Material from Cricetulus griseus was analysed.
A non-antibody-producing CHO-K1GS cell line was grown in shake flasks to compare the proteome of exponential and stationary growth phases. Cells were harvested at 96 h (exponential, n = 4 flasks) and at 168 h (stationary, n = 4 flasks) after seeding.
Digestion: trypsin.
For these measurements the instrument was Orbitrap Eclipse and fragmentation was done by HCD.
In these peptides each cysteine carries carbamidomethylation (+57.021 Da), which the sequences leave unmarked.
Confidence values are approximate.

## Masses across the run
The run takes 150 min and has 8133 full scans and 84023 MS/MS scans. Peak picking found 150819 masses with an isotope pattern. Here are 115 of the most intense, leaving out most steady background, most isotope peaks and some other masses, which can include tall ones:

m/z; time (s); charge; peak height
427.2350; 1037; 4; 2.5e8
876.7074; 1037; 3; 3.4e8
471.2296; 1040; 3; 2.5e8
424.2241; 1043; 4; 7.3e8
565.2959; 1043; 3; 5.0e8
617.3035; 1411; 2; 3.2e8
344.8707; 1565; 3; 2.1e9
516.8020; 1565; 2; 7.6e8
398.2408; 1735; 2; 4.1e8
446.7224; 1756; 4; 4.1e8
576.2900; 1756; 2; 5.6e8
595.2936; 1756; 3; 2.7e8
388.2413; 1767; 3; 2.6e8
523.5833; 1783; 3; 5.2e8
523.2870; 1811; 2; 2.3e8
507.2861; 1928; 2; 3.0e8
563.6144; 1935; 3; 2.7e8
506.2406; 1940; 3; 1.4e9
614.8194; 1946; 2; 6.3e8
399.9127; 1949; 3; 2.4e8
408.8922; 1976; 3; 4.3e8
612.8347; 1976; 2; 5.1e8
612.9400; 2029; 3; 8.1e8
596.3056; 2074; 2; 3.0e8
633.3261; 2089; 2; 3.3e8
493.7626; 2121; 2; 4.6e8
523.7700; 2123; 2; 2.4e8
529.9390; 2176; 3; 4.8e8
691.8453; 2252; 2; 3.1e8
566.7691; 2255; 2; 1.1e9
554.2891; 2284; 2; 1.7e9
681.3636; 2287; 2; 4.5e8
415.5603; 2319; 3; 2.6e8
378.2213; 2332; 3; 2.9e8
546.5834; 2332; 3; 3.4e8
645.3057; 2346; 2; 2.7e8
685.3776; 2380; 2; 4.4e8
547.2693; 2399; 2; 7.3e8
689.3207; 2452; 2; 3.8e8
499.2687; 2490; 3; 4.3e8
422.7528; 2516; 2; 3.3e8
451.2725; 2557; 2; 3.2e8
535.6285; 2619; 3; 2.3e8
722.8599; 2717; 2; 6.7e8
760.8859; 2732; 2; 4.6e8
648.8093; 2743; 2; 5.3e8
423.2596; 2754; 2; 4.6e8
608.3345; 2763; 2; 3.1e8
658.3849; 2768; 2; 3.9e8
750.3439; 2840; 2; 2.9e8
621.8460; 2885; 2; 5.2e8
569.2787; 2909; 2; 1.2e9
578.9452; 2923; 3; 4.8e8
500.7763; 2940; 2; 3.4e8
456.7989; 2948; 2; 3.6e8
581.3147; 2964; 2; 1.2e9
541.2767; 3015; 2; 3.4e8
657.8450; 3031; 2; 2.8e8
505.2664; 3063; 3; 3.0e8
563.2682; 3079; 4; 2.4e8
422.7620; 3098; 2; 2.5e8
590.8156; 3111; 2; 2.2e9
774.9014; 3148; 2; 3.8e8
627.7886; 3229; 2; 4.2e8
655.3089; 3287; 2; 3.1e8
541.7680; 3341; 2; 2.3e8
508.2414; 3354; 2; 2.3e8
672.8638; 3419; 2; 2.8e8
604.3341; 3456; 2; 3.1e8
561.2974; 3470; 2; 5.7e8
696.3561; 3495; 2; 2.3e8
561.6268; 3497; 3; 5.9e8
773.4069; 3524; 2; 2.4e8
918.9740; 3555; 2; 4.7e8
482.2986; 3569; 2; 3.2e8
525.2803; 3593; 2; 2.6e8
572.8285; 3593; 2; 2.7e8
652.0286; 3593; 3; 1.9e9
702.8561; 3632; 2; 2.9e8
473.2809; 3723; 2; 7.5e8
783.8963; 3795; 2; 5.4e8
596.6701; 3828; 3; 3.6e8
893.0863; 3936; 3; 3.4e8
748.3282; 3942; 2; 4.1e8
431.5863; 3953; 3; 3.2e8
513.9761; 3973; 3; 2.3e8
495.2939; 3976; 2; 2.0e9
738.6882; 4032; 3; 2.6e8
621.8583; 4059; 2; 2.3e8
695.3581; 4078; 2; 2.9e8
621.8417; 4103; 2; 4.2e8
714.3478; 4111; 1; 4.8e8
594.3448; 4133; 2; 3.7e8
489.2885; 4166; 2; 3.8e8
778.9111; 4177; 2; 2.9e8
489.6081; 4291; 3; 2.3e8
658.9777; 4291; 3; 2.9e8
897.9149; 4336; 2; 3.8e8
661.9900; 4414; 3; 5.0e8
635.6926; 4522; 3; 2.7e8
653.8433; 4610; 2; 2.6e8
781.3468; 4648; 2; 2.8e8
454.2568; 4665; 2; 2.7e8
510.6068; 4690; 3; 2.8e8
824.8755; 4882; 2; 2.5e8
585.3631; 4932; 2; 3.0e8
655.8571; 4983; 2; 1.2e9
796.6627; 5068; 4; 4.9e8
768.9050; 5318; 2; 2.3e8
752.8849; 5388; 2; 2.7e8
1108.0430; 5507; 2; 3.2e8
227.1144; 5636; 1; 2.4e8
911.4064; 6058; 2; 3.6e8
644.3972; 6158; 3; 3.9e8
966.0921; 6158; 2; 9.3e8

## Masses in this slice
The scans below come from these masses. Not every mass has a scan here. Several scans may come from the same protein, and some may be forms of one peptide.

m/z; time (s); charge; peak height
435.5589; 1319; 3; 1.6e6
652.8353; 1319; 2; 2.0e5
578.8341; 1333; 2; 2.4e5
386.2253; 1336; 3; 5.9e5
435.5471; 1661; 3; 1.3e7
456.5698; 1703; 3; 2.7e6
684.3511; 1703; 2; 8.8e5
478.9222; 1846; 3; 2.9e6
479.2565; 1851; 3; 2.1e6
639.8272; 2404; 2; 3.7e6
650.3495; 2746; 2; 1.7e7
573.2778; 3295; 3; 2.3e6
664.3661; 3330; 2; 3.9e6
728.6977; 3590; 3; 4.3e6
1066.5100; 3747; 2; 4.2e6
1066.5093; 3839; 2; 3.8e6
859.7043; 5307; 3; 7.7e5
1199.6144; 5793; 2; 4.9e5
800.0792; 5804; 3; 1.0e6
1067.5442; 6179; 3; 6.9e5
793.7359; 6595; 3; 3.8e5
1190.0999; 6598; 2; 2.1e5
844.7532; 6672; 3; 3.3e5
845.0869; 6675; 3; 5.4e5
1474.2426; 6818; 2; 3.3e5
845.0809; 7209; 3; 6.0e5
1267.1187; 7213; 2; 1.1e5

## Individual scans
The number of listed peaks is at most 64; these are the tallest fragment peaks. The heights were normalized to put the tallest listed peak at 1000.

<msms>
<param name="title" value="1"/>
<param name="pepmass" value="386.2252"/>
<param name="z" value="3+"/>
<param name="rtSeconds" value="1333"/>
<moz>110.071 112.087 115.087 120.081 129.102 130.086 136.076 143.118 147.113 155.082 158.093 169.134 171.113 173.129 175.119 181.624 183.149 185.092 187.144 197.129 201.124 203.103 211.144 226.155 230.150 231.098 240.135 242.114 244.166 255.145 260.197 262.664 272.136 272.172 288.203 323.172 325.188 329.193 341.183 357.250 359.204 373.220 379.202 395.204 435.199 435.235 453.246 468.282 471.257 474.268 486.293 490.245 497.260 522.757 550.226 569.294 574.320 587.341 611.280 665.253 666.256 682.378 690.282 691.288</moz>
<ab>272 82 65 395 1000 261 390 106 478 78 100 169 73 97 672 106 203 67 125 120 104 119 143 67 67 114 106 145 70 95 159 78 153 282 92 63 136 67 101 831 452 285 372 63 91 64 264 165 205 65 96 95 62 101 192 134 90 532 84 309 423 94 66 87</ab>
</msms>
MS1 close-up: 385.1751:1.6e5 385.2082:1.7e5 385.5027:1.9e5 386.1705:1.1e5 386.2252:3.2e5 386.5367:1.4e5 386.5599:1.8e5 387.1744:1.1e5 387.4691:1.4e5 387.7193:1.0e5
Suggested sequence: KTPGSVTEPLK (0.99)
Fragment ions:
- y1 +K, 147.113
- y2 +L, 260.197
- y3 +P, 357.250
- y4 +E, 486.293
- y5 +T, 587.341
- b2 +KT, 230.150
- b5 +PGS, 471.257
- y1-H2O, 129.102
- y1-NH3, 130.086
- y4-H2O, 468.282
- b5-H2O, 453.246
- PGS internal, 242.114
- PGSV internal, 341.183
Likely interfering peptide: RDYDDMSPR [z=3] - y1 175.119, b2 272.136, y2 272.172, y3 359.204, b3 435.199, y4 490.245, b4 550.226, b5 665.253

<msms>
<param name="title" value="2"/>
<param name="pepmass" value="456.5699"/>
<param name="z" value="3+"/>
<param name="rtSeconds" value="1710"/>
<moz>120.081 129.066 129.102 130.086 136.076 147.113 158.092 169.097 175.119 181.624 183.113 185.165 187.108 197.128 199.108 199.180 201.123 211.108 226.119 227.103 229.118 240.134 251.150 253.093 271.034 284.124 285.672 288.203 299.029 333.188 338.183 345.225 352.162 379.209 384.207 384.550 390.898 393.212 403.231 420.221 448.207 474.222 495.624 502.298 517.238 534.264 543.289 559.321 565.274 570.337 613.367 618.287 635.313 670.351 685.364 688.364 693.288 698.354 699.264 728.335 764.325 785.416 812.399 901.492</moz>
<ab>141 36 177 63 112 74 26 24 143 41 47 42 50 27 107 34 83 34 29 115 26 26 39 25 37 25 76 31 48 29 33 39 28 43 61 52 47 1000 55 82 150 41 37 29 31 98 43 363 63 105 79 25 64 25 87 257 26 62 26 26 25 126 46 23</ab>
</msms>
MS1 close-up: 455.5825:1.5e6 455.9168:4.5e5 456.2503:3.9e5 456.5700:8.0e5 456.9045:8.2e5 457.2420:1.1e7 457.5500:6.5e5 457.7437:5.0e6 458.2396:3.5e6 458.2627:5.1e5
Suggested sequence: QKLDFTTNSTGR (0.90)
Fragment ions:
- y1 +R, 175.119
- y3 +TG, 333.188
- y4 +S, 420.221
- y5 +N, 534.264
- y6 +T, 635.313
- y1-NH3, 158.092
- y5-NH3, 517.238
- y6-NH3, 618.287
- b2-NH3, 240.134
- b2-H2O++, 120.081
Likely interfering peptide: GAPEGVIDR [z=2] - b2 129.066, b3 226.119, y3 403.231, y4 502.298, y5 559.321, y6 688.364, y7 785.416

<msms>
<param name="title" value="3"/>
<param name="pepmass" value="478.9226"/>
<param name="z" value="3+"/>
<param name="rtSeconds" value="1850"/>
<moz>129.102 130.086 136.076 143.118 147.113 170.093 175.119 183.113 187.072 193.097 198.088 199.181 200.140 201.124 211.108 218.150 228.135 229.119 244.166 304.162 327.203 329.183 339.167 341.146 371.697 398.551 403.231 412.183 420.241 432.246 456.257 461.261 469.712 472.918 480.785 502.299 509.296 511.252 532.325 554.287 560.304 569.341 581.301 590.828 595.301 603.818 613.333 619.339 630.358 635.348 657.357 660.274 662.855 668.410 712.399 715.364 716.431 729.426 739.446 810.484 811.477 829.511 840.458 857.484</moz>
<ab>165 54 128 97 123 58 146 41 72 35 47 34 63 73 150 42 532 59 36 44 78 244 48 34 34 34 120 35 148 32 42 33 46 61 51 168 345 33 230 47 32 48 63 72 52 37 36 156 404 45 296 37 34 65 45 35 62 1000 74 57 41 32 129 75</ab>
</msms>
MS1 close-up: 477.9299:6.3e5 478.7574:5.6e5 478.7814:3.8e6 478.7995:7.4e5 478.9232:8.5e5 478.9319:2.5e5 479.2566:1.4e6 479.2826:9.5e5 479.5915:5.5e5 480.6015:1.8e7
Suggested sequence: VEVTEELSTSGKR (0.90)
Fragment ions:
- y1 +R, 175.119
- y6, 635.348
- y10++, 554.287
- y11++ +V, 603.818
- b2 +VE, 229.119
- b2-H2O, 211.108
- a2, 201.124
- precursor-H2O+++, 472.918
Likely interfering peptide: VQVQVVER [z=2] - b2 228.135, y2 304.162, b3 327.203, y3 403.231, y4 502.299, y5 630.358, y6 729.426, y7 857.484

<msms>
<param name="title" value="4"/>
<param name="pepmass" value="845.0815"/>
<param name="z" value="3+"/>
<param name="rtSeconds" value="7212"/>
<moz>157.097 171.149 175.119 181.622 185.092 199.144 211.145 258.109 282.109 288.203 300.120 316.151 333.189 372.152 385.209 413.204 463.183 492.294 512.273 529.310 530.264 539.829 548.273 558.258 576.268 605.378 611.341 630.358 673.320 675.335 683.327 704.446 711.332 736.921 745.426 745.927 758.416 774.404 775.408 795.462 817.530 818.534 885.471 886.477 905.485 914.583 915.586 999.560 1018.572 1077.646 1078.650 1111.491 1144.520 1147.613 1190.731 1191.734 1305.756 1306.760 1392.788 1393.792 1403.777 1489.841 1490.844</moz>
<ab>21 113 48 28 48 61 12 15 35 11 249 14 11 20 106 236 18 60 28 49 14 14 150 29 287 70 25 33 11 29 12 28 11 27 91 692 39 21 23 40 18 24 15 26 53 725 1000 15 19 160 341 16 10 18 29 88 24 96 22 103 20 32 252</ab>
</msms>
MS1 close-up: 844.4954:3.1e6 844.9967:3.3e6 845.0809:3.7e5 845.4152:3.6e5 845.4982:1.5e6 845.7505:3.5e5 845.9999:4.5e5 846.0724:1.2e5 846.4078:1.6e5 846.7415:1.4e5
Suggested sequence: N[+0.9840]GAQPLEDLDGFQELFQTPVGTR (0.80); other (0.20)
Fragment ions:
- y1 +R, 175.119
- y3 +GT, 333.189
- y5 +PV, 529.310
- y6 +T, 630.358
- y7 +Q, 758.416
- y8 +F, 905.485
- y9 +L, 1018.572
- y10 +E, 1147.613
- b4, 372.152
- b7 +PLE, 711.332
- b11, 1111.491

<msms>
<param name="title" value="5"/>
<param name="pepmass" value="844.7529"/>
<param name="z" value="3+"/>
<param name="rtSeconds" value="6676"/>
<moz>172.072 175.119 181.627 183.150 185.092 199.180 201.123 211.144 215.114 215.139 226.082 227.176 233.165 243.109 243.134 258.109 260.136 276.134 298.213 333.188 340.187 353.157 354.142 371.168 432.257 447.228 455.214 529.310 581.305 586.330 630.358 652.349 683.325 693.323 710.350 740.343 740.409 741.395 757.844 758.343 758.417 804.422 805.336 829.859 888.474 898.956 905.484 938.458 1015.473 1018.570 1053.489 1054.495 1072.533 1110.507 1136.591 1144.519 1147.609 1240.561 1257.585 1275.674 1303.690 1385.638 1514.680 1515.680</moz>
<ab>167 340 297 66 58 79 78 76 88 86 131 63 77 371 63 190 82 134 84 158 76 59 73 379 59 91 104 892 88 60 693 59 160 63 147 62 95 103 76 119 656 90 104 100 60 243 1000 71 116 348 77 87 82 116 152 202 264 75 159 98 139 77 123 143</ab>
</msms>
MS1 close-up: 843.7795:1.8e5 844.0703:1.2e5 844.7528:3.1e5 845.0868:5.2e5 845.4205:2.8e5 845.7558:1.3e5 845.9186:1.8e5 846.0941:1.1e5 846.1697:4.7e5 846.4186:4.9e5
Suggested sequence: NGAQPLEDLDGFQELFQTPVGTR (0.99)
Fragment ions:
- y1 +R, 175.119
- y3 +GT, 333.188
- y4 +V, 432.257
- y5 +P, 529.310
- y6 +T, 630.358
- y7 +Q, 758.417
- y8 +F, 905.484
- y9 +L, 1018.570
- y10 +E, 1147.609
- y11 +Q, 1275.674
- b2 +NG, 172.072
- b3 +A, 243.109
- b4 +Q, 371.168
- b6 +PL, 581.305
- b7 +E, 710.350
- b9 +DL, 938.458
- b10 +D, 1053.489
- b11 +G, 1110.507
- b12 +F, 1257.585
- b13 +Q, 1385.638
- b14 +E, 1514.680
- y7-H2O, 740.409
- y7-NH3, 741.395
- y19-H2O++, 1072.533
- b3-NH3, 226.082
- b4-H2O, 353.157
- b4-NH3, 354.142
- b7-NH3, 693.323
- b12-NH3, 1240.561
- a3, 215.114
- PL-CO internal, 183.150
- PL internal, 211.144
- LE-CO internal, 215.139
- LE internal, 243.134
- QE internal, 258.109
- FQ internal, 276.134
- PLE internal, 340.187
- PLED internal, 455.214
- PLEDLD internal, 683.325
- b10 isotope, 1054.495
- b14 isotope, 1515.680

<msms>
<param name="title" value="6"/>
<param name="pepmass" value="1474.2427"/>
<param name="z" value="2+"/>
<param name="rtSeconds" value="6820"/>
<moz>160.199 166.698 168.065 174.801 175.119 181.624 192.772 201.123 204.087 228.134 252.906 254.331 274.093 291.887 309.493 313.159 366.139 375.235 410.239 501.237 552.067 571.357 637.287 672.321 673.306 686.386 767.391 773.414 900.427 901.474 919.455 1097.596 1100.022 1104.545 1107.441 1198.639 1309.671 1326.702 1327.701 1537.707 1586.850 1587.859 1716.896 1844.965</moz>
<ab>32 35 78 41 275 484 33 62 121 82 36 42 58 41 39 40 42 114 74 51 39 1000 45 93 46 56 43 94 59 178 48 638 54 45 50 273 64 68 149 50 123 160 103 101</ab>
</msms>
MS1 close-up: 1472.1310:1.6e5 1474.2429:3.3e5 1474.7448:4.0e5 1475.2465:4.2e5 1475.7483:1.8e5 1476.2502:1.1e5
Suggested sequence: VQSLEDLDGFQELFQTPVGASDPVTVR (0.99)
Fragment ions:
- y1 +R, 175.119
- y3 +TV, 375.235
- y5 +PV, 571.357
- y6 +D, 686.386
- y7 +S, 773.414
- y9 +GA, 901.474
- y11 +PV, 1097.596
- y12 +T, 1198.639
- y13 +Q, 1326.702
- y15 +LF, 1586.850
- b2 +VQ, 228.134
- b6, 672.321
- b8 +LD, 900.427
- y13-NH3, 1309.671
- b4-H2O, 410.239
- b7-H2O, 767.391
- SL internal, 201.123
- y15 isotope, 1587.859

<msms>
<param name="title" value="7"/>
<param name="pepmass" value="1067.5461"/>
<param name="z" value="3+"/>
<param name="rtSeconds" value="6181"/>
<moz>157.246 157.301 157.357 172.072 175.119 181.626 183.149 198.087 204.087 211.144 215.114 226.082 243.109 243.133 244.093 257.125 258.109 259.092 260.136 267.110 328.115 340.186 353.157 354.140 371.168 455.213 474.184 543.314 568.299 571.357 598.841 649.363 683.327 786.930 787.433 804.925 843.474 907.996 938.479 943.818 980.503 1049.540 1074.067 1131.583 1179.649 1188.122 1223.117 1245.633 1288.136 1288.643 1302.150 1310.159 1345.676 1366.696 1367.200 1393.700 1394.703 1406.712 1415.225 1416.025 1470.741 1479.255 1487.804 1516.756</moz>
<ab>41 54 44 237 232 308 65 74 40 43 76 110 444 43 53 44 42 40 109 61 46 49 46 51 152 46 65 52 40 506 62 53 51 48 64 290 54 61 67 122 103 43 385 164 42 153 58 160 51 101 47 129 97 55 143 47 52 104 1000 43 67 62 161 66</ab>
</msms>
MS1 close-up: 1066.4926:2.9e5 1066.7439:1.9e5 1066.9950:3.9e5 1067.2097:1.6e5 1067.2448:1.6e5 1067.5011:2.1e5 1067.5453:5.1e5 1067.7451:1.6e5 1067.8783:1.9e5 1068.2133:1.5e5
Suggested sequence: NGAQPLEDLDGFQELFQTPVGTRDPVTVR isolated at M+1 (0.98)
Fragment ions:
- y1 +R, 175.119
- y5, 571.357
- y11++, 598.841
- y12++ +T, 649.363
- y14++ +FQ, 786.930
- y15++ +L, 843.474
- y16++ +E, 907.996
- y19++ +GFQ, 1074.067
- y20++ +D, 1131.583
- y21++ +L, 1188.122
- y22++ +D, 1245.633
- y23++ +E, 1310.159
- y24++ +L, 1366.696
- y25++ +P, 1415.225
- y26++ +Q, 1479.255
- b2 +NG, 172.072
- b3 +A, 243.109
- b4 +Q, 371.168
- y11-NH3, 1179.649
- y25-NH3++, 1406.712
- y26-NH3++, 1470.741
- b3-NH3, 226.082
- b4-H2O, 353.157
- b4-NH3, 354.140
- a3, 215.114
- PL-CO internal, 183.149
- PL internal, 211.144
- LE internal, 243.133
- GAQ internal, 257.125
- QE internal, 258.109
- PLE internal, 340.186
- PLED internal, 455.213
- PLEDL internal, 568.299
- PLEDLD internal, 683.327
- y14++ isotope, 787.433
- y24++ isotope, 1367.200

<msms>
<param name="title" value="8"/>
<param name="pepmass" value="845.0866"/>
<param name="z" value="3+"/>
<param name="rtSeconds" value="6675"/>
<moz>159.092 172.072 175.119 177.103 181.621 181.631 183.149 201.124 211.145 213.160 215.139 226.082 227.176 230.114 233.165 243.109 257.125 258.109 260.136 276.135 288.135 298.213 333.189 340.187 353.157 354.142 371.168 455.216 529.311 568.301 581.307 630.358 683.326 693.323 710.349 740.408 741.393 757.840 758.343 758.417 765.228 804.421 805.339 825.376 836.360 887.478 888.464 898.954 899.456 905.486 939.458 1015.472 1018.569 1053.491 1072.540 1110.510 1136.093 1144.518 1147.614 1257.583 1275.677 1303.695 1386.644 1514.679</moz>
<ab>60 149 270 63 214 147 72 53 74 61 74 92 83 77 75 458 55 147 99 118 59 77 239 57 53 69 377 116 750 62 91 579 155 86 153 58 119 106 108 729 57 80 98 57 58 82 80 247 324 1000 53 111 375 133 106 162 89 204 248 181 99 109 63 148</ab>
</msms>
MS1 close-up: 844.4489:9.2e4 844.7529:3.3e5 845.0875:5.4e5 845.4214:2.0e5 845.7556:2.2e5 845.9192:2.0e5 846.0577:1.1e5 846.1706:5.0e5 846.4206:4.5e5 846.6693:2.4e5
Suggested sequence: NGAQPLEDLDGFQELFQTPVGTR isolated at M+1 (0.99)
Fragment ions:
- y1 +R, 175.119
- y3 +GT, 333.189
- y5 +PV, 529.311
- y6 +T, 630.358
- y7 +Q, 758.417
- y8 +F, 905.486
- y9 +L, 1018.569
- y10 +E, 1147.614
- y11 +Q, 1275.677
- b2 +NG, 172.072
- b3 +A, 243.109
- b4 +Q, 371.168
- b6 +PL, 581.307
- b7 +E, 710.349
- b8 +D, 825.376
- b10 +LD, 1053.491
- b11 +G, 1110.510
- b12 +F, 1257.583
- b14 +QE, 1514.679
- y7-H2O, 740.408
- y7-NH3, 741.393
- y8-H2O, 887.478
- y8-NH3, 888.464
- y19-H2O++, 1072.540
- b3-NH3, 226.082
- b4-H2O, 353.157
- b4-NH3, 354.142
- b7-NH3, 693.323
- PL-CO internal, 183.149
- PL internal, 211.145
- QT internal, 230.114
- GAQ internal, 257.125
- QE internal, 258.109
- FQ internal, 276.135
- PLE internal, 340.187
- PLED internal, 455.216
- PLEDL internal, 568.301
- PLEDLD internal, 683.326

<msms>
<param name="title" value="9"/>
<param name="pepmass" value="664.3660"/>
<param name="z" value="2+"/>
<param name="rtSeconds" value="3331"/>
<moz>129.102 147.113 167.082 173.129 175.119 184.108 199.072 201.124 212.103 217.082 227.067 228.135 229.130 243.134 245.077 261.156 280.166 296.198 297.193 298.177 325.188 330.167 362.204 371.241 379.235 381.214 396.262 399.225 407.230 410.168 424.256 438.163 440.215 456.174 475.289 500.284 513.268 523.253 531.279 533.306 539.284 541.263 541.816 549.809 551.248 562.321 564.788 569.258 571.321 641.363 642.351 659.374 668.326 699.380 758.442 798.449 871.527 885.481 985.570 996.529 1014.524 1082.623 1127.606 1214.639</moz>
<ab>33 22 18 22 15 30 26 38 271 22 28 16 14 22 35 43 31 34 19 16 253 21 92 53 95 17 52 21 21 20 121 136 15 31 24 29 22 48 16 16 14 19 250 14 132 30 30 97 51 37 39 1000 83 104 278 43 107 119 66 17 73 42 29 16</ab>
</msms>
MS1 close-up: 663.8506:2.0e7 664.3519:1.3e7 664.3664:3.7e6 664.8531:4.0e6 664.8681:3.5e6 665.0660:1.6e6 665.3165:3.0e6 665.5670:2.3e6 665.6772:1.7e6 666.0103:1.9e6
Suggested sequence: LSLESVQAEPVR (0.90)
Fragment ions:
- y1 +R, 175.119
- y3 +PV, 371.241
- y4 +E, 500.284
- y5 +A, 571.321
- y6 +Q, 699.380
- y7 +V, 798.449
- y8 +S, 885.481
- y9 +E, 1014.524
- y10 +L, 1127.606
- y11 +S, 1214.639
- b2 +LS, 201.124
- b3-H2O, 296.198
- a2, 173.129
Likely interfering peptide: EDPNLVPSITNK [z=2] - y1 147.113, b2 245.077, y2 261.156, y3 362.204, b4 456.174, y4 475.289, y5 562.321, b5 569.258, y6 659.374, b6 668.326, y7 758.442, y8 871.527, y9 985.570, y10 1082.623

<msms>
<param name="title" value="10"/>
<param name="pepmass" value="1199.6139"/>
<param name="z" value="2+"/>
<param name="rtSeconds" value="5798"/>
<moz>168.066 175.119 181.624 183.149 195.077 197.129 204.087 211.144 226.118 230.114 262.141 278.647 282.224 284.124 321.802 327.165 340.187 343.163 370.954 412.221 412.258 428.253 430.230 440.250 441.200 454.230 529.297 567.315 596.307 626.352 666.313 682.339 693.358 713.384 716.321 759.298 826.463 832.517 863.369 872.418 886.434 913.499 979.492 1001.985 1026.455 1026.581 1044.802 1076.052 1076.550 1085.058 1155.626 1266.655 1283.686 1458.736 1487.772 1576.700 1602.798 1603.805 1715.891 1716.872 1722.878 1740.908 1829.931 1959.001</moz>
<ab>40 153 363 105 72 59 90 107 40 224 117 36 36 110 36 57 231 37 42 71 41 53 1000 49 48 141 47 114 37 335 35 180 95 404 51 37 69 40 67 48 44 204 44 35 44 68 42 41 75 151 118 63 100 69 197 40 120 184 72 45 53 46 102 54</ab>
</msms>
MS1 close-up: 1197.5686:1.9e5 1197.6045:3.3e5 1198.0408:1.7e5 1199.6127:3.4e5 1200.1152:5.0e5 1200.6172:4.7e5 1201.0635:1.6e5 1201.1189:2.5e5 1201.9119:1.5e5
Suggested sequence: TQPLENLDGFQELSLSPVPADK (0.99)
Fragment ions:
- y2 +DK, 262.141
- y4 +PA, 430.230
- y5 +V, 529.297
- y6 +P, 626.352
- y7 +S, 713.384
- y8 +L, 826.463
- y9 +S, 913.499
- y10 +L, 1026.581
- y11 +E, 1155.626
- y12 +Q, 1283.686
- y14 +GF, 1487.772
- y15 +D, 1602.798
- y16 +L, 1715.891
- y17 +N, 1829.931
- y20++ +PLE, 1085.058
- b2 +TQ, 230.114
- b3 +P, 327.165
- b4 +L, 440.250
- y4-H2O, 412.221
- y12-NH3, 1266.655
- y20-H2O++, 1076.052
- y20-NH3++, 1076.550
- b6-NH3, 666.313
- a4, 412.258
- PL-CO internal, 183.149
- PV internal, 197.129
- PL internal, 211.144
- QP internal, 226.118
- PAD internal, 284.124
- PLE internal, 340.187
- NLD internal, 343.163
- PLEN internal, 454.230
- PLENL internal, 567.315
- PLENLD internal, 682.339
- y15 isotope, 1603.805

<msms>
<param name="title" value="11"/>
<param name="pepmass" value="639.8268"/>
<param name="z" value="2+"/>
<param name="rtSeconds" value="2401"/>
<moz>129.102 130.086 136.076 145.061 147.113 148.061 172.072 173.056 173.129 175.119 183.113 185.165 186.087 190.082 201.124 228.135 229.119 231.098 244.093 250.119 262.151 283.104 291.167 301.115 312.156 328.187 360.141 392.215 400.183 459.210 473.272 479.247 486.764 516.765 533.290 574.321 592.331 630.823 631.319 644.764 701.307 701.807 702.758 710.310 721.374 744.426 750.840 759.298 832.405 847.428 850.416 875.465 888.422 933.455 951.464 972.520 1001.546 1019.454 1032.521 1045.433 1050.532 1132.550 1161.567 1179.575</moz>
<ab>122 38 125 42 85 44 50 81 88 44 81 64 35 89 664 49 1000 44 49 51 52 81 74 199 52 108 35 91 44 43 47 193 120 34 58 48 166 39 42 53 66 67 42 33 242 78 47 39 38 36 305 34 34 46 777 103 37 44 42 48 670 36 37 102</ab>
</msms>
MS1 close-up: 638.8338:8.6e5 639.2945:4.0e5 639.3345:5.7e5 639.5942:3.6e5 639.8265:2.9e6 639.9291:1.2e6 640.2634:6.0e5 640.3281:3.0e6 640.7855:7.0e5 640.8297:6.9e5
Suggested sequence: VEVTEELSTSGK (0.99)
Fragment ions:
- y1 +K, 147.113
- y3 +SG, 291.167
- y4 +T, 392.215
- y5 +S, 479.247
- y6 +L, 592.331
- y7 +E, 721.374
- y8 +E, 850.416
- y9 +T, 951.464
- y10 +V, 1050.532
- y11 +E, 1179.575
- b2 +VE, 229.119
- b3 +V, 328.187
- y1-H2O, 129.102
- y1-NH3, 130.086
- y6-H2O, 574.321
- y8-H2O, 832.405
- y9-H2O, 933.455
- y10-H2O, 1032.521
- y10-H2O++, 516.765
- y11-H2O, 1161.567
- a2, 201.124
- precursor-H2O++, 630.823
- SG internal, 145.061
- TE internal, 231.098
- TEE internal, 360.141
- EVTE internal, 459.210
- precursor-H2O++ isotope, 631.319

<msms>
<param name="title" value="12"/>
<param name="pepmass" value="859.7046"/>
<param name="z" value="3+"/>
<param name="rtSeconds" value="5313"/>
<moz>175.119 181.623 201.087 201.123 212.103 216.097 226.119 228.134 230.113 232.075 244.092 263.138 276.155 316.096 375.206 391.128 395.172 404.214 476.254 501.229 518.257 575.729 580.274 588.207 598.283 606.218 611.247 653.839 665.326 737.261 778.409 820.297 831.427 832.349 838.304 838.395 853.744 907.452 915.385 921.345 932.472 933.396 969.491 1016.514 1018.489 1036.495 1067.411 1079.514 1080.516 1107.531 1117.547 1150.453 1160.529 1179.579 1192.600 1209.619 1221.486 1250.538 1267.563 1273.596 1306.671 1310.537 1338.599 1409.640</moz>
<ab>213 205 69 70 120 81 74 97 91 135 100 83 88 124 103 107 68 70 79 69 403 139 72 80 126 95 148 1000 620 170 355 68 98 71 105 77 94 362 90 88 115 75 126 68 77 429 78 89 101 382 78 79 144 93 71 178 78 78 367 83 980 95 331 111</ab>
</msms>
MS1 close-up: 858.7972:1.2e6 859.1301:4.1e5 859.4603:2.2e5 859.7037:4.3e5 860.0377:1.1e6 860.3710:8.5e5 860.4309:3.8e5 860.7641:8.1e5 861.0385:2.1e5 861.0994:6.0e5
Suggested sequence: DSMGSQMTTQTAACAEELFNQEK (0.99)
Fragment ions:
- y2 +EK, 276.155
- y3 +Q, 404.214
- y4 +N, 518.257
- y5 +F, 665.326
- y6 +L, 778.409
- y7 +E, 907.452
- y8 +E, 1036.495
- y9 +A, 1107.531
- y10 +C, 1267.563
- y11 +A, 1338.599
- y12 +A, 1409.640
- b4, 391.128
- b6 +SQ, 606.218
- b7 +M, 737.261
- b8 +T, 838.304
- b10 +TQ, 1067.411
- b13 +TAA, 1310.537
- y4-NH3, 501.229
- y8-H2O, 1018.489
- y10-NH3, 1250.538
- b3-H2O, 316.096
- b6-H2O, 588.207
- b8-H2O, 820.297
- b9-H2O, 921.345
- b11-H2O, 1150.453
- b12-H2O, 1221.486
- AE internal, 201.087
- TQ-H2O internal, 212.103
- SQ internal, 216.097
- TQ internal, 230.113
- AC internal, 232.075
Likely interfering peptide: NENPVDYTVQIPPSTTYAITPMK [z=3] - b2 244.092, y3 375.206, y4 476.254, b7 832.349, b8 933.396, b10 1160.529, y11 1209.619, y12 1306.671

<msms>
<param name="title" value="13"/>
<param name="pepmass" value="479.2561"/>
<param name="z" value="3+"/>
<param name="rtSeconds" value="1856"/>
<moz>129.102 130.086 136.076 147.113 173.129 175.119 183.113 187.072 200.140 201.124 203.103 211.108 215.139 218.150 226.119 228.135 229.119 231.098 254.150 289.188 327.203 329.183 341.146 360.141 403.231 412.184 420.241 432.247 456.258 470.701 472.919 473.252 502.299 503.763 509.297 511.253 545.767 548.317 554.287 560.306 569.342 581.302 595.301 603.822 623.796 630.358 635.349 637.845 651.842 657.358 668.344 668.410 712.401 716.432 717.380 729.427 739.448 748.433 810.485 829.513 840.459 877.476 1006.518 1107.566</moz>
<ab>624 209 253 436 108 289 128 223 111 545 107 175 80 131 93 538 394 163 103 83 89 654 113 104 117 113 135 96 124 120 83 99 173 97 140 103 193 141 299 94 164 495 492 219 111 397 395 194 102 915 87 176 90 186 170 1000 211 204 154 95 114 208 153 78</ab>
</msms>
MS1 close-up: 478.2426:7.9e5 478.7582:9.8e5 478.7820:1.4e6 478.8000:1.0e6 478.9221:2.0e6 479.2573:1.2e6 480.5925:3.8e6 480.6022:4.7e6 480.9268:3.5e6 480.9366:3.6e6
Suggested sequence: VEVTEELSTSGKR isolated at M+1 (0.99)
Fragment ions:
- y1 +R, 175.119
- y5, 548.317
- y6 +S, 635.349
- y7 +L, 748.433
- y8 +E, 877.476
- y9 +E, 1006.518
- y9++, 503.763
- y10 +T, 1107.566
- y10++, 554.287
- y11++ +V, 603.822
- y12++ +E, 668.344
- b2 +VE, 229.119
- b2-H2O, 211.108
- a2, 201.124
- precursor-H2O+++, 472.919
- TEE internal, 360.141
- precursor-H2O+++ isotope, 473.252

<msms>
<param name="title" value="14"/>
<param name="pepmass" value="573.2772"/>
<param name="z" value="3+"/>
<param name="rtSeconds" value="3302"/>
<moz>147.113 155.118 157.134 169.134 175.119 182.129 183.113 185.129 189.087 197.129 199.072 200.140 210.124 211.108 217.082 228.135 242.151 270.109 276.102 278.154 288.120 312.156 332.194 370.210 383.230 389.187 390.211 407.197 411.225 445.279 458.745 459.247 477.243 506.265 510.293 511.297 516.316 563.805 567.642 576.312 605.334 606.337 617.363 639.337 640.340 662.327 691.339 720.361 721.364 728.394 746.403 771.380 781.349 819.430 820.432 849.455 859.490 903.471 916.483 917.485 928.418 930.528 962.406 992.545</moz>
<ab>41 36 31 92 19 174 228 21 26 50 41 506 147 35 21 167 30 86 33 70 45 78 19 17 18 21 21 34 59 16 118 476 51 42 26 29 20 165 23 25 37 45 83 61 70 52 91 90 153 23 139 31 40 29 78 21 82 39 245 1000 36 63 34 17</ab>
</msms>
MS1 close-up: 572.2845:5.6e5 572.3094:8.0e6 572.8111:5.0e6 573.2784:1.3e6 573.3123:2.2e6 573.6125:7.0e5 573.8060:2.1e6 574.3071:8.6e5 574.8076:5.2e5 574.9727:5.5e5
Suggested sequence: EEHSALNFVDVSGGTR (0.90)
Fragment ions:
- y1 +R, 175.119
- y4 +GGT, 390.211
- y5 +S, 477.243
- y6 +V, 576.312
- y7 +D, 691.339
- b7, 781.349
- b8 +F, 928.418
- y14-H2O++, 721.364
Likely interfering peptide: DTALETALNAK [z=2] - y1 147.113, b2 217.082, b3 288.120, y3 332.194, y4 445.279, y5 516.316, y6 617.363, y7 746.403, y8 859.490, y9 930.528

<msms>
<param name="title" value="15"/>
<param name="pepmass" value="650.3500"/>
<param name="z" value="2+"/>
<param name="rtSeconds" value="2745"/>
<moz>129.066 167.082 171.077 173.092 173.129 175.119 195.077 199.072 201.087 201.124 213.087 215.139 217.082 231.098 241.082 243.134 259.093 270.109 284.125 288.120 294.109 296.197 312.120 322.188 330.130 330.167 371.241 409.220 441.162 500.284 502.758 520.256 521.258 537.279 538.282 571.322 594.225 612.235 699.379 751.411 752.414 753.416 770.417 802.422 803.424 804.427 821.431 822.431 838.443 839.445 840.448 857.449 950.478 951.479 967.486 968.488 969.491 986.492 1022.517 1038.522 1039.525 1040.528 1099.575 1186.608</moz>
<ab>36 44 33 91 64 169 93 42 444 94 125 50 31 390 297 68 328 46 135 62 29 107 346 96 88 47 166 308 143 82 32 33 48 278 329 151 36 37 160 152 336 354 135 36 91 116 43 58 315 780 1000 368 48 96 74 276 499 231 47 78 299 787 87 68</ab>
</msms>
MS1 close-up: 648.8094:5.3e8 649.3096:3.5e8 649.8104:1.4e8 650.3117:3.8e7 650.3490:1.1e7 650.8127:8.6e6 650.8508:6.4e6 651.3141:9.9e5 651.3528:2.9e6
Suggested sequence: LSLESAQAEPVR (0.99)
Fragment ions:
- y1 +R, 175.119
- y3 +PV, 371.241
- y4 +E, 500.284
- y5 +A, 571.322
- y6 +Q, 699.379
- y7 +A, 770.417
- y8 +S, 857.449
- y9 +E, 986.492
- y10 +L, 1099.575
- y11 +S, 1186.608
- b2 +LS, 201.124
- y8-H2O, 839.445
- y9-H2O, 968.488
- b3-H2O, 296.197
- a2, 173.129
- ESA-H2O internal, 270.109
- ESA internal, 288.120
- SLE internal, 330.167
Likely interfering peptide: EEAESTLQSFR [z=2] - b2 259.093, y2 322.188, b3 330.130, y3 409.220, y4 537.279, y6 751.411, y7 838.443, y8 967.486, y9 1038.522

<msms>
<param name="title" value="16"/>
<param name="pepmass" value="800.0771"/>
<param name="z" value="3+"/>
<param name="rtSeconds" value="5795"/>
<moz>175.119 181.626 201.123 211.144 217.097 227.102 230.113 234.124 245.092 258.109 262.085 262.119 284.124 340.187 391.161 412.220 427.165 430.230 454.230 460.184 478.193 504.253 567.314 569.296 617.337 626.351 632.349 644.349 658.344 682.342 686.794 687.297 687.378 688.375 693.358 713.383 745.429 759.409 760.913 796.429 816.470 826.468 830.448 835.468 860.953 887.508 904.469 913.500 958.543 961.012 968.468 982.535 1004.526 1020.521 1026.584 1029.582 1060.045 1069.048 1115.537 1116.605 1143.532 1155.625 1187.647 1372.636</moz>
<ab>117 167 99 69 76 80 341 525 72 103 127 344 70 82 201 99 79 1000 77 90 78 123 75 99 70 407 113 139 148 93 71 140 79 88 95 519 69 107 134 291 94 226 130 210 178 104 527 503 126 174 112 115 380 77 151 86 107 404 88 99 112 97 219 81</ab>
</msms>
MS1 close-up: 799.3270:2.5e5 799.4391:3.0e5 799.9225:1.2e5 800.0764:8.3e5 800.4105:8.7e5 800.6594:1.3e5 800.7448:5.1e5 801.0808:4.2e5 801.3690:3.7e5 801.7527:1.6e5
Same neutral mass as scan 10, at another charge and at about the same time. The peaks in common include scan 10's b2, y4, y6, y7, y8, y9, y10 and y11.
Suggested sequence: TQPLENLDGFQELSLSPVPADK (0.99)
Fragment ions:
- y4, 430.230
- y6 +PV, 626.351
- y7 +S, 713.383
- y8 +L, 826.468
- y9 +S, 913.500
- y10 +L, 1026.584
- y11 +E, 1155.625
- b2 +TQ, 230.113
- b5 +PLE, 569.296
- b9, 968.468
- b10 +F, 1115.537
- b12 +QE, 1372.636
- y4-H2O, 412.220
- PAD internal, 284.124
- PLE internal, 340.187
- PLEN internal, 454.230
- PLENL internal, 567.314
- PLENLD internal, 682.342

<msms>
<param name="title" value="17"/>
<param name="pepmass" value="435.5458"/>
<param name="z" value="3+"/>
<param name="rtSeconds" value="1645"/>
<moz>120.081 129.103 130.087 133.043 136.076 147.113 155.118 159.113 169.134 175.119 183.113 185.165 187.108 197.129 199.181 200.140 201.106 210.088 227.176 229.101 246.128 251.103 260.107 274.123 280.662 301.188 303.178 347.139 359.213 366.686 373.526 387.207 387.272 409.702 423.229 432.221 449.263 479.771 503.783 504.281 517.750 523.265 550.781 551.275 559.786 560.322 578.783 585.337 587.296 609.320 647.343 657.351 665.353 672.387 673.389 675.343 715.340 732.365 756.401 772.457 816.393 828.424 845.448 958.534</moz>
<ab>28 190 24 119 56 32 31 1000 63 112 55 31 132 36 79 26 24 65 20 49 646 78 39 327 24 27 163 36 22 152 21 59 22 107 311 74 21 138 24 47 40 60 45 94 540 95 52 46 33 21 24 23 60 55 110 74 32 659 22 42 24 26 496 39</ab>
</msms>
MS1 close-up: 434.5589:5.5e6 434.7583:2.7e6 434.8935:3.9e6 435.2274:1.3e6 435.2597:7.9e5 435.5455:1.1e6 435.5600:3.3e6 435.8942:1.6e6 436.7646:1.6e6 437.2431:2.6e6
Suggested sequence: MQNIPMSDGRR (0.90)
Fragment ions:
- y1 +R, 175.119
- y7++, 409.702
- y9++ +NI, 523.265
- y10++ +Q, 587.296
- b2 +MQ, 260.107
- y10-NH3++, 578.783
Likely interfering peptide: SVCLIGDKEQR [z=3] - b2 187.108, y2 303.178, b3 347.139, y3 432.221, y5 675.343, y6 732.365, y7 845.448, y8 958.534

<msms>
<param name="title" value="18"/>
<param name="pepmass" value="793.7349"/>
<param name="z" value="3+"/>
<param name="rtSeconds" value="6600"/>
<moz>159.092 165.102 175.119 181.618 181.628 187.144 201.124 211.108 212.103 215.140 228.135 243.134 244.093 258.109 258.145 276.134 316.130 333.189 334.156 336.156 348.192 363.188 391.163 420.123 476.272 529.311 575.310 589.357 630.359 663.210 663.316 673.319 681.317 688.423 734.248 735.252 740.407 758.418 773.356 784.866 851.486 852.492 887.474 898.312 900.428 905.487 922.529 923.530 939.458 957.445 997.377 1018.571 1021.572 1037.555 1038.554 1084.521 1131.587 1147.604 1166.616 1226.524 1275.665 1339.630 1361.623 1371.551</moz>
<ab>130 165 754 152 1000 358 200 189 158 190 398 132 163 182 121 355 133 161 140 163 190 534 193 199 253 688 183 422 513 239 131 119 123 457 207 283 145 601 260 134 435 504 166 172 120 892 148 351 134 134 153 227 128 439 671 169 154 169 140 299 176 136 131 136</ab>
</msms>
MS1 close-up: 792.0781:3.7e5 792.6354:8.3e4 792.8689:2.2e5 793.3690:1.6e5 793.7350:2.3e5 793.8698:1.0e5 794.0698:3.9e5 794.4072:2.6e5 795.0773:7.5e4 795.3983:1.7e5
Suggested sequence: VQSLEDLDGFQELFQTPVGTR (0.99)
Fragment ions:
- y1 +R, 175.119
- y3 +GT, 333.189
- y5 +PV, 529.311
- y6 +T, 630.359
- y7 +Q, 758.418
- y8 +F, 905.487
- y9 +L, 1018.571
- y10 +E, 1147.604
- y11 +Q, 1275.665
- b2 +VQ, 228.135
- b8, 900.428
- b9 +G, 957.445
- b12 +FQE, 1361.623
- y7-H2O, 740.407
- y8-H2O, 887.474
- b2-NH3, 211.108
- VGT internal, 258.145

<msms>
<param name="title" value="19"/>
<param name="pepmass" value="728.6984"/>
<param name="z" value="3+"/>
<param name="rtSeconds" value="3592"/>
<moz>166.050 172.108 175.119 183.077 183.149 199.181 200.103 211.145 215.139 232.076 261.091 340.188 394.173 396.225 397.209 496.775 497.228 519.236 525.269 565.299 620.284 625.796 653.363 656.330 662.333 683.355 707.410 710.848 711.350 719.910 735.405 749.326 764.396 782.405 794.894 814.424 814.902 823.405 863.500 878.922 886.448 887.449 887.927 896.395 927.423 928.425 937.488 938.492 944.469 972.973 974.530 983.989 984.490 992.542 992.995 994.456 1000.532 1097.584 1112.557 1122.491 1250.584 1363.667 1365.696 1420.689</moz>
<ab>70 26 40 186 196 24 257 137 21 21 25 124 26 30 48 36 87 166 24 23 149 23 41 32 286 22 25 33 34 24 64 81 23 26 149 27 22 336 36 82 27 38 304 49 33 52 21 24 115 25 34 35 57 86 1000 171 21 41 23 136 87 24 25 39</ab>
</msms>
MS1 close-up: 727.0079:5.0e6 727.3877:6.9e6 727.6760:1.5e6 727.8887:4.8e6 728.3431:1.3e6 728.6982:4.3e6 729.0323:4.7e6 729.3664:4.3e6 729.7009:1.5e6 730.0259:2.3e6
Suggested sequence: AQPLEGPAGLKEPFETPSCR (0.99)
Fragment ions:
- y1 +R, 175.119
- y4 +PSC, 519.236
- y5 +T, 620.284
- y6 +E, 749.326
- y7 +F, 896.395
- y8++ +P, 497.228
- y9 +E, 1122.491
- y10 +K, 1250.584
- y10++, 625.796
- y11 +L, 1363.667
- y12 +G, 1420.689
- y12++, 710.848
- y14++ +PA, 794.894
- y15++ +G, 823.405
- y16++ +E, 887.927
- y17++ +L, 944.469
- y18++ +P, 992.995
- y18+++, 662.333
- b2 +AQ, 200.103
- b8, 764.396
- y16-H2O++, 878.922
- y18-H2O++, 983.989
- y18-NH3++, 984.490
- b2-NH3, 183.077
- a2, 172.108
- PL-CO internal, 183.149
- PL internal, 211.145
- PLE internal, 340.188
- PLEG internal, 397.209
- PLEGPA internal, 565.299
- y12++ isotope, 711.350

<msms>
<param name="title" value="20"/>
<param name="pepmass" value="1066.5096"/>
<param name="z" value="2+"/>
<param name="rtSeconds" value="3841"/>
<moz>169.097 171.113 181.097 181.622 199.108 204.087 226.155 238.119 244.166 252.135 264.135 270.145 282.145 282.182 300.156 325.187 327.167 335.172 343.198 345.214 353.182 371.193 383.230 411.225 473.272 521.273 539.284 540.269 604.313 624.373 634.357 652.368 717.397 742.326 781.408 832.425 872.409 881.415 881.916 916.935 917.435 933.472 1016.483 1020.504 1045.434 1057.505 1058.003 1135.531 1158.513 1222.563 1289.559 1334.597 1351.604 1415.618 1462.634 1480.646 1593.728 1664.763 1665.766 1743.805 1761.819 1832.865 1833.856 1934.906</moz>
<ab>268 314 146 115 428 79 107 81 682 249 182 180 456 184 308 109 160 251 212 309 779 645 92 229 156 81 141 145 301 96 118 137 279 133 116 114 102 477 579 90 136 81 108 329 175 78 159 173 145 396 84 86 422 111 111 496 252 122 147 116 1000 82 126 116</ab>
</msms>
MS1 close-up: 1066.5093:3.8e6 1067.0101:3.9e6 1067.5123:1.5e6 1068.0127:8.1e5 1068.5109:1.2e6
Suggested sequence: TPTAPALEESDSTDIMQTPK (0.99)
Fragment ions:
- y2 +PK, 244.166
- y3 +T, 345.214
- y4 +Q, 473.272
- y5 +M, 604.313
- y6 +I, 717.397
- y7 +D, 832.425
- y8 +T, 933.472
- y9 +S, 1020.504
- y10 +D, 1135.531
- y11 +S, 1222.563
- y12 +E, 1351.604
- y13 +E, 1480.646
- y14 +L, 1593.728
- y15 +A, 1664.763
- y16 +P, 1761.819
- y16++, 881.415
- y17 +A, 1832.865
- y17++, 916.935
- b2 +TP, 199.108
- b3 +T, 300.156
- b4 +A, 371.193
- b6 +PA, 539.284
- b7 +L, 652.368
- b8 +E, 781.408
- b14, 1415.618
- y2-H2O, 226.155
- y13-H2O, 1462.634
- y16-H2O, 1743.805
- y16-H2O++, 872.409
- b2-H2O, 181.097
- b3-H2O, 282.145
- b4-H2O, 353.182
- b6-H2O, 521.273
- b7-H2O, 634.357
- a2, 171.113
- a4, 343.198
- a7, 624.373
- precursor-H2O++, 1057.505
- precursor-NH3++, 1058.003
- AP internal, 169.097
- PTA-H2O internal, 252.135
- PTA internal, 270.145
- PAL internal, 282.182
- QTP internal, 327.167
- PALE internal, 411.225
- PALEE internal, 540.269
- y16++ isotope, 881.916
- y17++ isotope, 917.435
- y15 isotope, 1665.766
- y17 isotope, 1833.856

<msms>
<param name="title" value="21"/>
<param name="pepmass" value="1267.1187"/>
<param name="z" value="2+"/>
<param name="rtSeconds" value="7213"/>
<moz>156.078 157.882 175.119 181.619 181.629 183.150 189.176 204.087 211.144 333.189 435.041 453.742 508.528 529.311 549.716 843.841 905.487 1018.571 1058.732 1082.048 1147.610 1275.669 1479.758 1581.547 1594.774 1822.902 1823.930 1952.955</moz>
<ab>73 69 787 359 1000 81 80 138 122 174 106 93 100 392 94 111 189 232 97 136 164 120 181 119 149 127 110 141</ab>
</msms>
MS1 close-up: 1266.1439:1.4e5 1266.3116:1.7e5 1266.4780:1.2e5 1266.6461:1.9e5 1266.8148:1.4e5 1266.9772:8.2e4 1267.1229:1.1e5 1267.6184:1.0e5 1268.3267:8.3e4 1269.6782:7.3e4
Compared with scan 5, this peptide measures about 0.99 Da heavier. Recurring here: scan 5's y1, y3, y5, y8, y9, y10 and y11.
Suggested sequence: N[+0.9840]GAQPLEDLDGFQELFQTPVGTR (0.85); other (0.15)
Fragment ions:
- y1 +R, 175.119
- y3 +GT, 333.189
- y5 +PV, 529.311
- y8 +FQT, 905.487
- y9 +L, 1018.571
- y10 +E, 1147.610
- y11 +Q, 1275.669
- y13 +GF, 1479.758
- y14 +D, 1594.774
- y16 +DL, 1822.902
- PL-CO internal, 183.150
- PL internal, 211.144

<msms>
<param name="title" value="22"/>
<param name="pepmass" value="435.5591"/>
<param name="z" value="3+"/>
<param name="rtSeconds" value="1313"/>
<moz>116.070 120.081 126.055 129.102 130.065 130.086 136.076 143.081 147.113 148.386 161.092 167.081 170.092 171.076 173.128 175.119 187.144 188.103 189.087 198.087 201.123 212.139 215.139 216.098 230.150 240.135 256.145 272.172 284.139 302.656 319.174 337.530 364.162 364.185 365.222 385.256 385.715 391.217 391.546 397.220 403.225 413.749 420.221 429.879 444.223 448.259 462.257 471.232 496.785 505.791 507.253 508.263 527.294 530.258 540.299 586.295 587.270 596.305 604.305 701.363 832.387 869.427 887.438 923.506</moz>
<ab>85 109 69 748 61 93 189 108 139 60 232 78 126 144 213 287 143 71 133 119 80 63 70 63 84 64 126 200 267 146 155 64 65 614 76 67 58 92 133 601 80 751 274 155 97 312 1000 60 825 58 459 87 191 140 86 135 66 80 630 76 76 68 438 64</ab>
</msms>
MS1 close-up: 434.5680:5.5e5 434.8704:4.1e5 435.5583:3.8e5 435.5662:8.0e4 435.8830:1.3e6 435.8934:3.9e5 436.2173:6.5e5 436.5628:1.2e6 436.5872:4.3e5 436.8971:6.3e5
Suggested sequence: TSTKPWPSTSGR (0.99)
Fragment ions:
- y1 +R, 175.119
- y3 +SG, 319.174
- y4 +T, 420.221
- y5 +S, 507.253
- y6 +P, 604.305
- y6++, 302.656
- y8 +PW, 887.438
- y8++, 444.223
- b2 +TS, 189.087
- b6, 701.363
- y6-H2O, 586.295
- y8-H2O, 869.427
- b2-H2O, 171.076
- a2, 161.092
- precursor-NH3+++, 429.879

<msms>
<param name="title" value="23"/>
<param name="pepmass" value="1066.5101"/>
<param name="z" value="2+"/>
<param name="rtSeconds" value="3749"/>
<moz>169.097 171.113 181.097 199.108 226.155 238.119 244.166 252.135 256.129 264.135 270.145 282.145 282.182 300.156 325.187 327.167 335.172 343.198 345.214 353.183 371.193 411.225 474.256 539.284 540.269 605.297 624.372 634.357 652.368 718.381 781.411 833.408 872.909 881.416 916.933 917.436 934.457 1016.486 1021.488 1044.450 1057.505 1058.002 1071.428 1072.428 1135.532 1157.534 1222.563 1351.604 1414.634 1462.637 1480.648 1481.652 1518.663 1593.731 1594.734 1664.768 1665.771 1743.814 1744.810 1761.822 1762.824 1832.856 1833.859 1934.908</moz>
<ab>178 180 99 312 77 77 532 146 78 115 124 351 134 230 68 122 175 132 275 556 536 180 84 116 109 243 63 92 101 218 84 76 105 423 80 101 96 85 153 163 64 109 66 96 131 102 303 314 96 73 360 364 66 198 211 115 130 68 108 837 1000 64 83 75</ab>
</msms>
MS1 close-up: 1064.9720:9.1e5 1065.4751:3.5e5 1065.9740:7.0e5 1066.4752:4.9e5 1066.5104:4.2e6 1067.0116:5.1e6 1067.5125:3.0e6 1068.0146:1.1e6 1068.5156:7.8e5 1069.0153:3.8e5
Suggested sequence: TPTAPALEESNSTDIMETPK (0.99)
Fragment ions:
- y2 +PK, 244.166
- y3 +T, 345.214
- y4 +E, 474.256
- y5 +M, 605.297
- y6 +I, 718.381
- y7 +D, 833.408
- y8 +T, 934.457
- y9 +S, 1021.488
- y10 +N, 1135.532
- y11 +S, 1222.563
- y12 +E, 1351.604
- y13 +E, 1480.648
- y14 +L, 1593.731
- y15 +A, 1664.768
- y16 +P, 1761.822
- y16++, 881.416
- y17 +A, 1832.856
- y17++, 916.933
- b2 +TP, 199.108
- b3 +T, 300.156
- b4 +A, 371.193
- b6 +PA, 539.284
- b7 +L, 652.368
- b8 +E, 781.411
- b14, 1414.634
- y2-H2O, 226.155
- y8-NH3, 917.436
- y13-H2O, 1462.637
- y16-H2O, 1743.814
- y16-NH3, 1744.810
- y16-NH3++, 872.909
- b2-H2O, 181.097
- b3-H2O, 282.145
- b4-H2O, 353.183
- b7-H2O, 634.357
- a2, 171.113
- a4, 343.198
- a7, 624.372
- precursor-H2O++, 1057.505
- precursor-NH3++, 1058.002
- AP internal, 169.097
- PTA-H2O internal, 252.135
- PTA internal, 270.145
- PAL internal, 282.182
- PALE internal, 411.225
- PALEE internal, 540.269
- y13 isotope, 1481.652
- y14 isotope, 1594.734
- y15 isotope, 1665.771
- y16 isotope, 1762.824
- y17 isotope, 1833.859

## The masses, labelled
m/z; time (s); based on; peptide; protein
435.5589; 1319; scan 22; TSTKPWPSTSGR; Mki67
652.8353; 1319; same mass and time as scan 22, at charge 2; TSTKPWPSTSGR; Mki67
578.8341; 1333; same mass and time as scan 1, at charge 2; KTPGSVTEPLK; Mki67
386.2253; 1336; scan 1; KTPGSVTEPLK; Mki67
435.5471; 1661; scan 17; MQNIPMSDGRR; Mki67
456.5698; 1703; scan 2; QKLDFTTNSTGR; Mki67
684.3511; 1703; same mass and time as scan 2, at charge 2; QKLDFTTNSTGR; Mki67
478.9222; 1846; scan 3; VEVTEELSTSGKR; Mki67
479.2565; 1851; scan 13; VEVTEELSTSGKR isolated at M+1; Mki67
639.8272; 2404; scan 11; VEVTEELSTSGK; Mki67
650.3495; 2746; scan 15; LSLESAQAEPVR; Mki67
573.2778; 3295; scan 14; EEHSALNFVDVSGGTR; Mki67
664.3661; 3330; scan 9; LSLESVQAEPVR; Mki67
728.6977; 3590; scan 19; AQPLEGPAGLKEPFETPSCR; Mki67
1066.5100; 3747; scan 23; TPTAPALEESNSTDIMETPK; Mki67
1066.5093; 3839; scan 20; TPTAPALEESDSTDIMQTPK; Mki67
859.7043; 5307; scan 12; DSMGSQMTTQTAACAEELFNQEK; Mki67
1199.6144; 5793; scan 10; TQPLENLDGFQELSLSPVPADK; Mki67
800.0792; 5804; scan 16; TQPLENLDGFQELSLSPVPADK; Mki67
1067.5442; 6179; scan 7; NGAQPLEDLDGFQELFQTPVGTRDPVTVR isolated at M+1; Mki67
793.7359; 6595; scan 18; VQSLEDLDGFQELFQTPVGTR; Mki67
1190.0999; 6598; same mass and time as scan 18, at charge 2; VQSLEDLDGFQELFQTPVGTR; Mki67
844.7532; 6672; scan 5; NGAQPLEDLDGFQELFQTPVGTR; Mki67
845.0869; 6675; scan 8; NGAQPLEDLDGFQELFQTPVGTR isolated at M+1; Mki67
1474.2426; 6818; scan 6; VQSLEDLDGFQELFQTPVGASDPVTVR; Mki67
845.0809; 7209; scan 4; N[+0.9840]GAQPLEDLDGFQELFQTPVGTR (uncertain); Mki67, if the peptide is right
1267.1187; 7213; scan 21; N[+0.9840]GAQPLEDLDGFQELFQTPVGTR; Mki67

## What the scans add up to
- Scans 1, 2, 3, 5, 6, 7, 8, 9, 10, 11, 12, 13, 14, 15, 16, 17, 18, 19, 20, 21, 22 and 23: 18 peptides of Proliferation marker protein Ki-67 isoform X4 (Mki67, A0A9J7JL39). These scans cover residues 815-825, 916-938, 950-960, 985-1004, 1029-1040, 1046-1061, 1101-1122, 1153-1165, 1175-1194, 1215-1243, 1248-1259, 1297-1328, 1339-1359, 1461-1487 and 1492-1503 of its 3583 residues. Scan 4 may belong here too.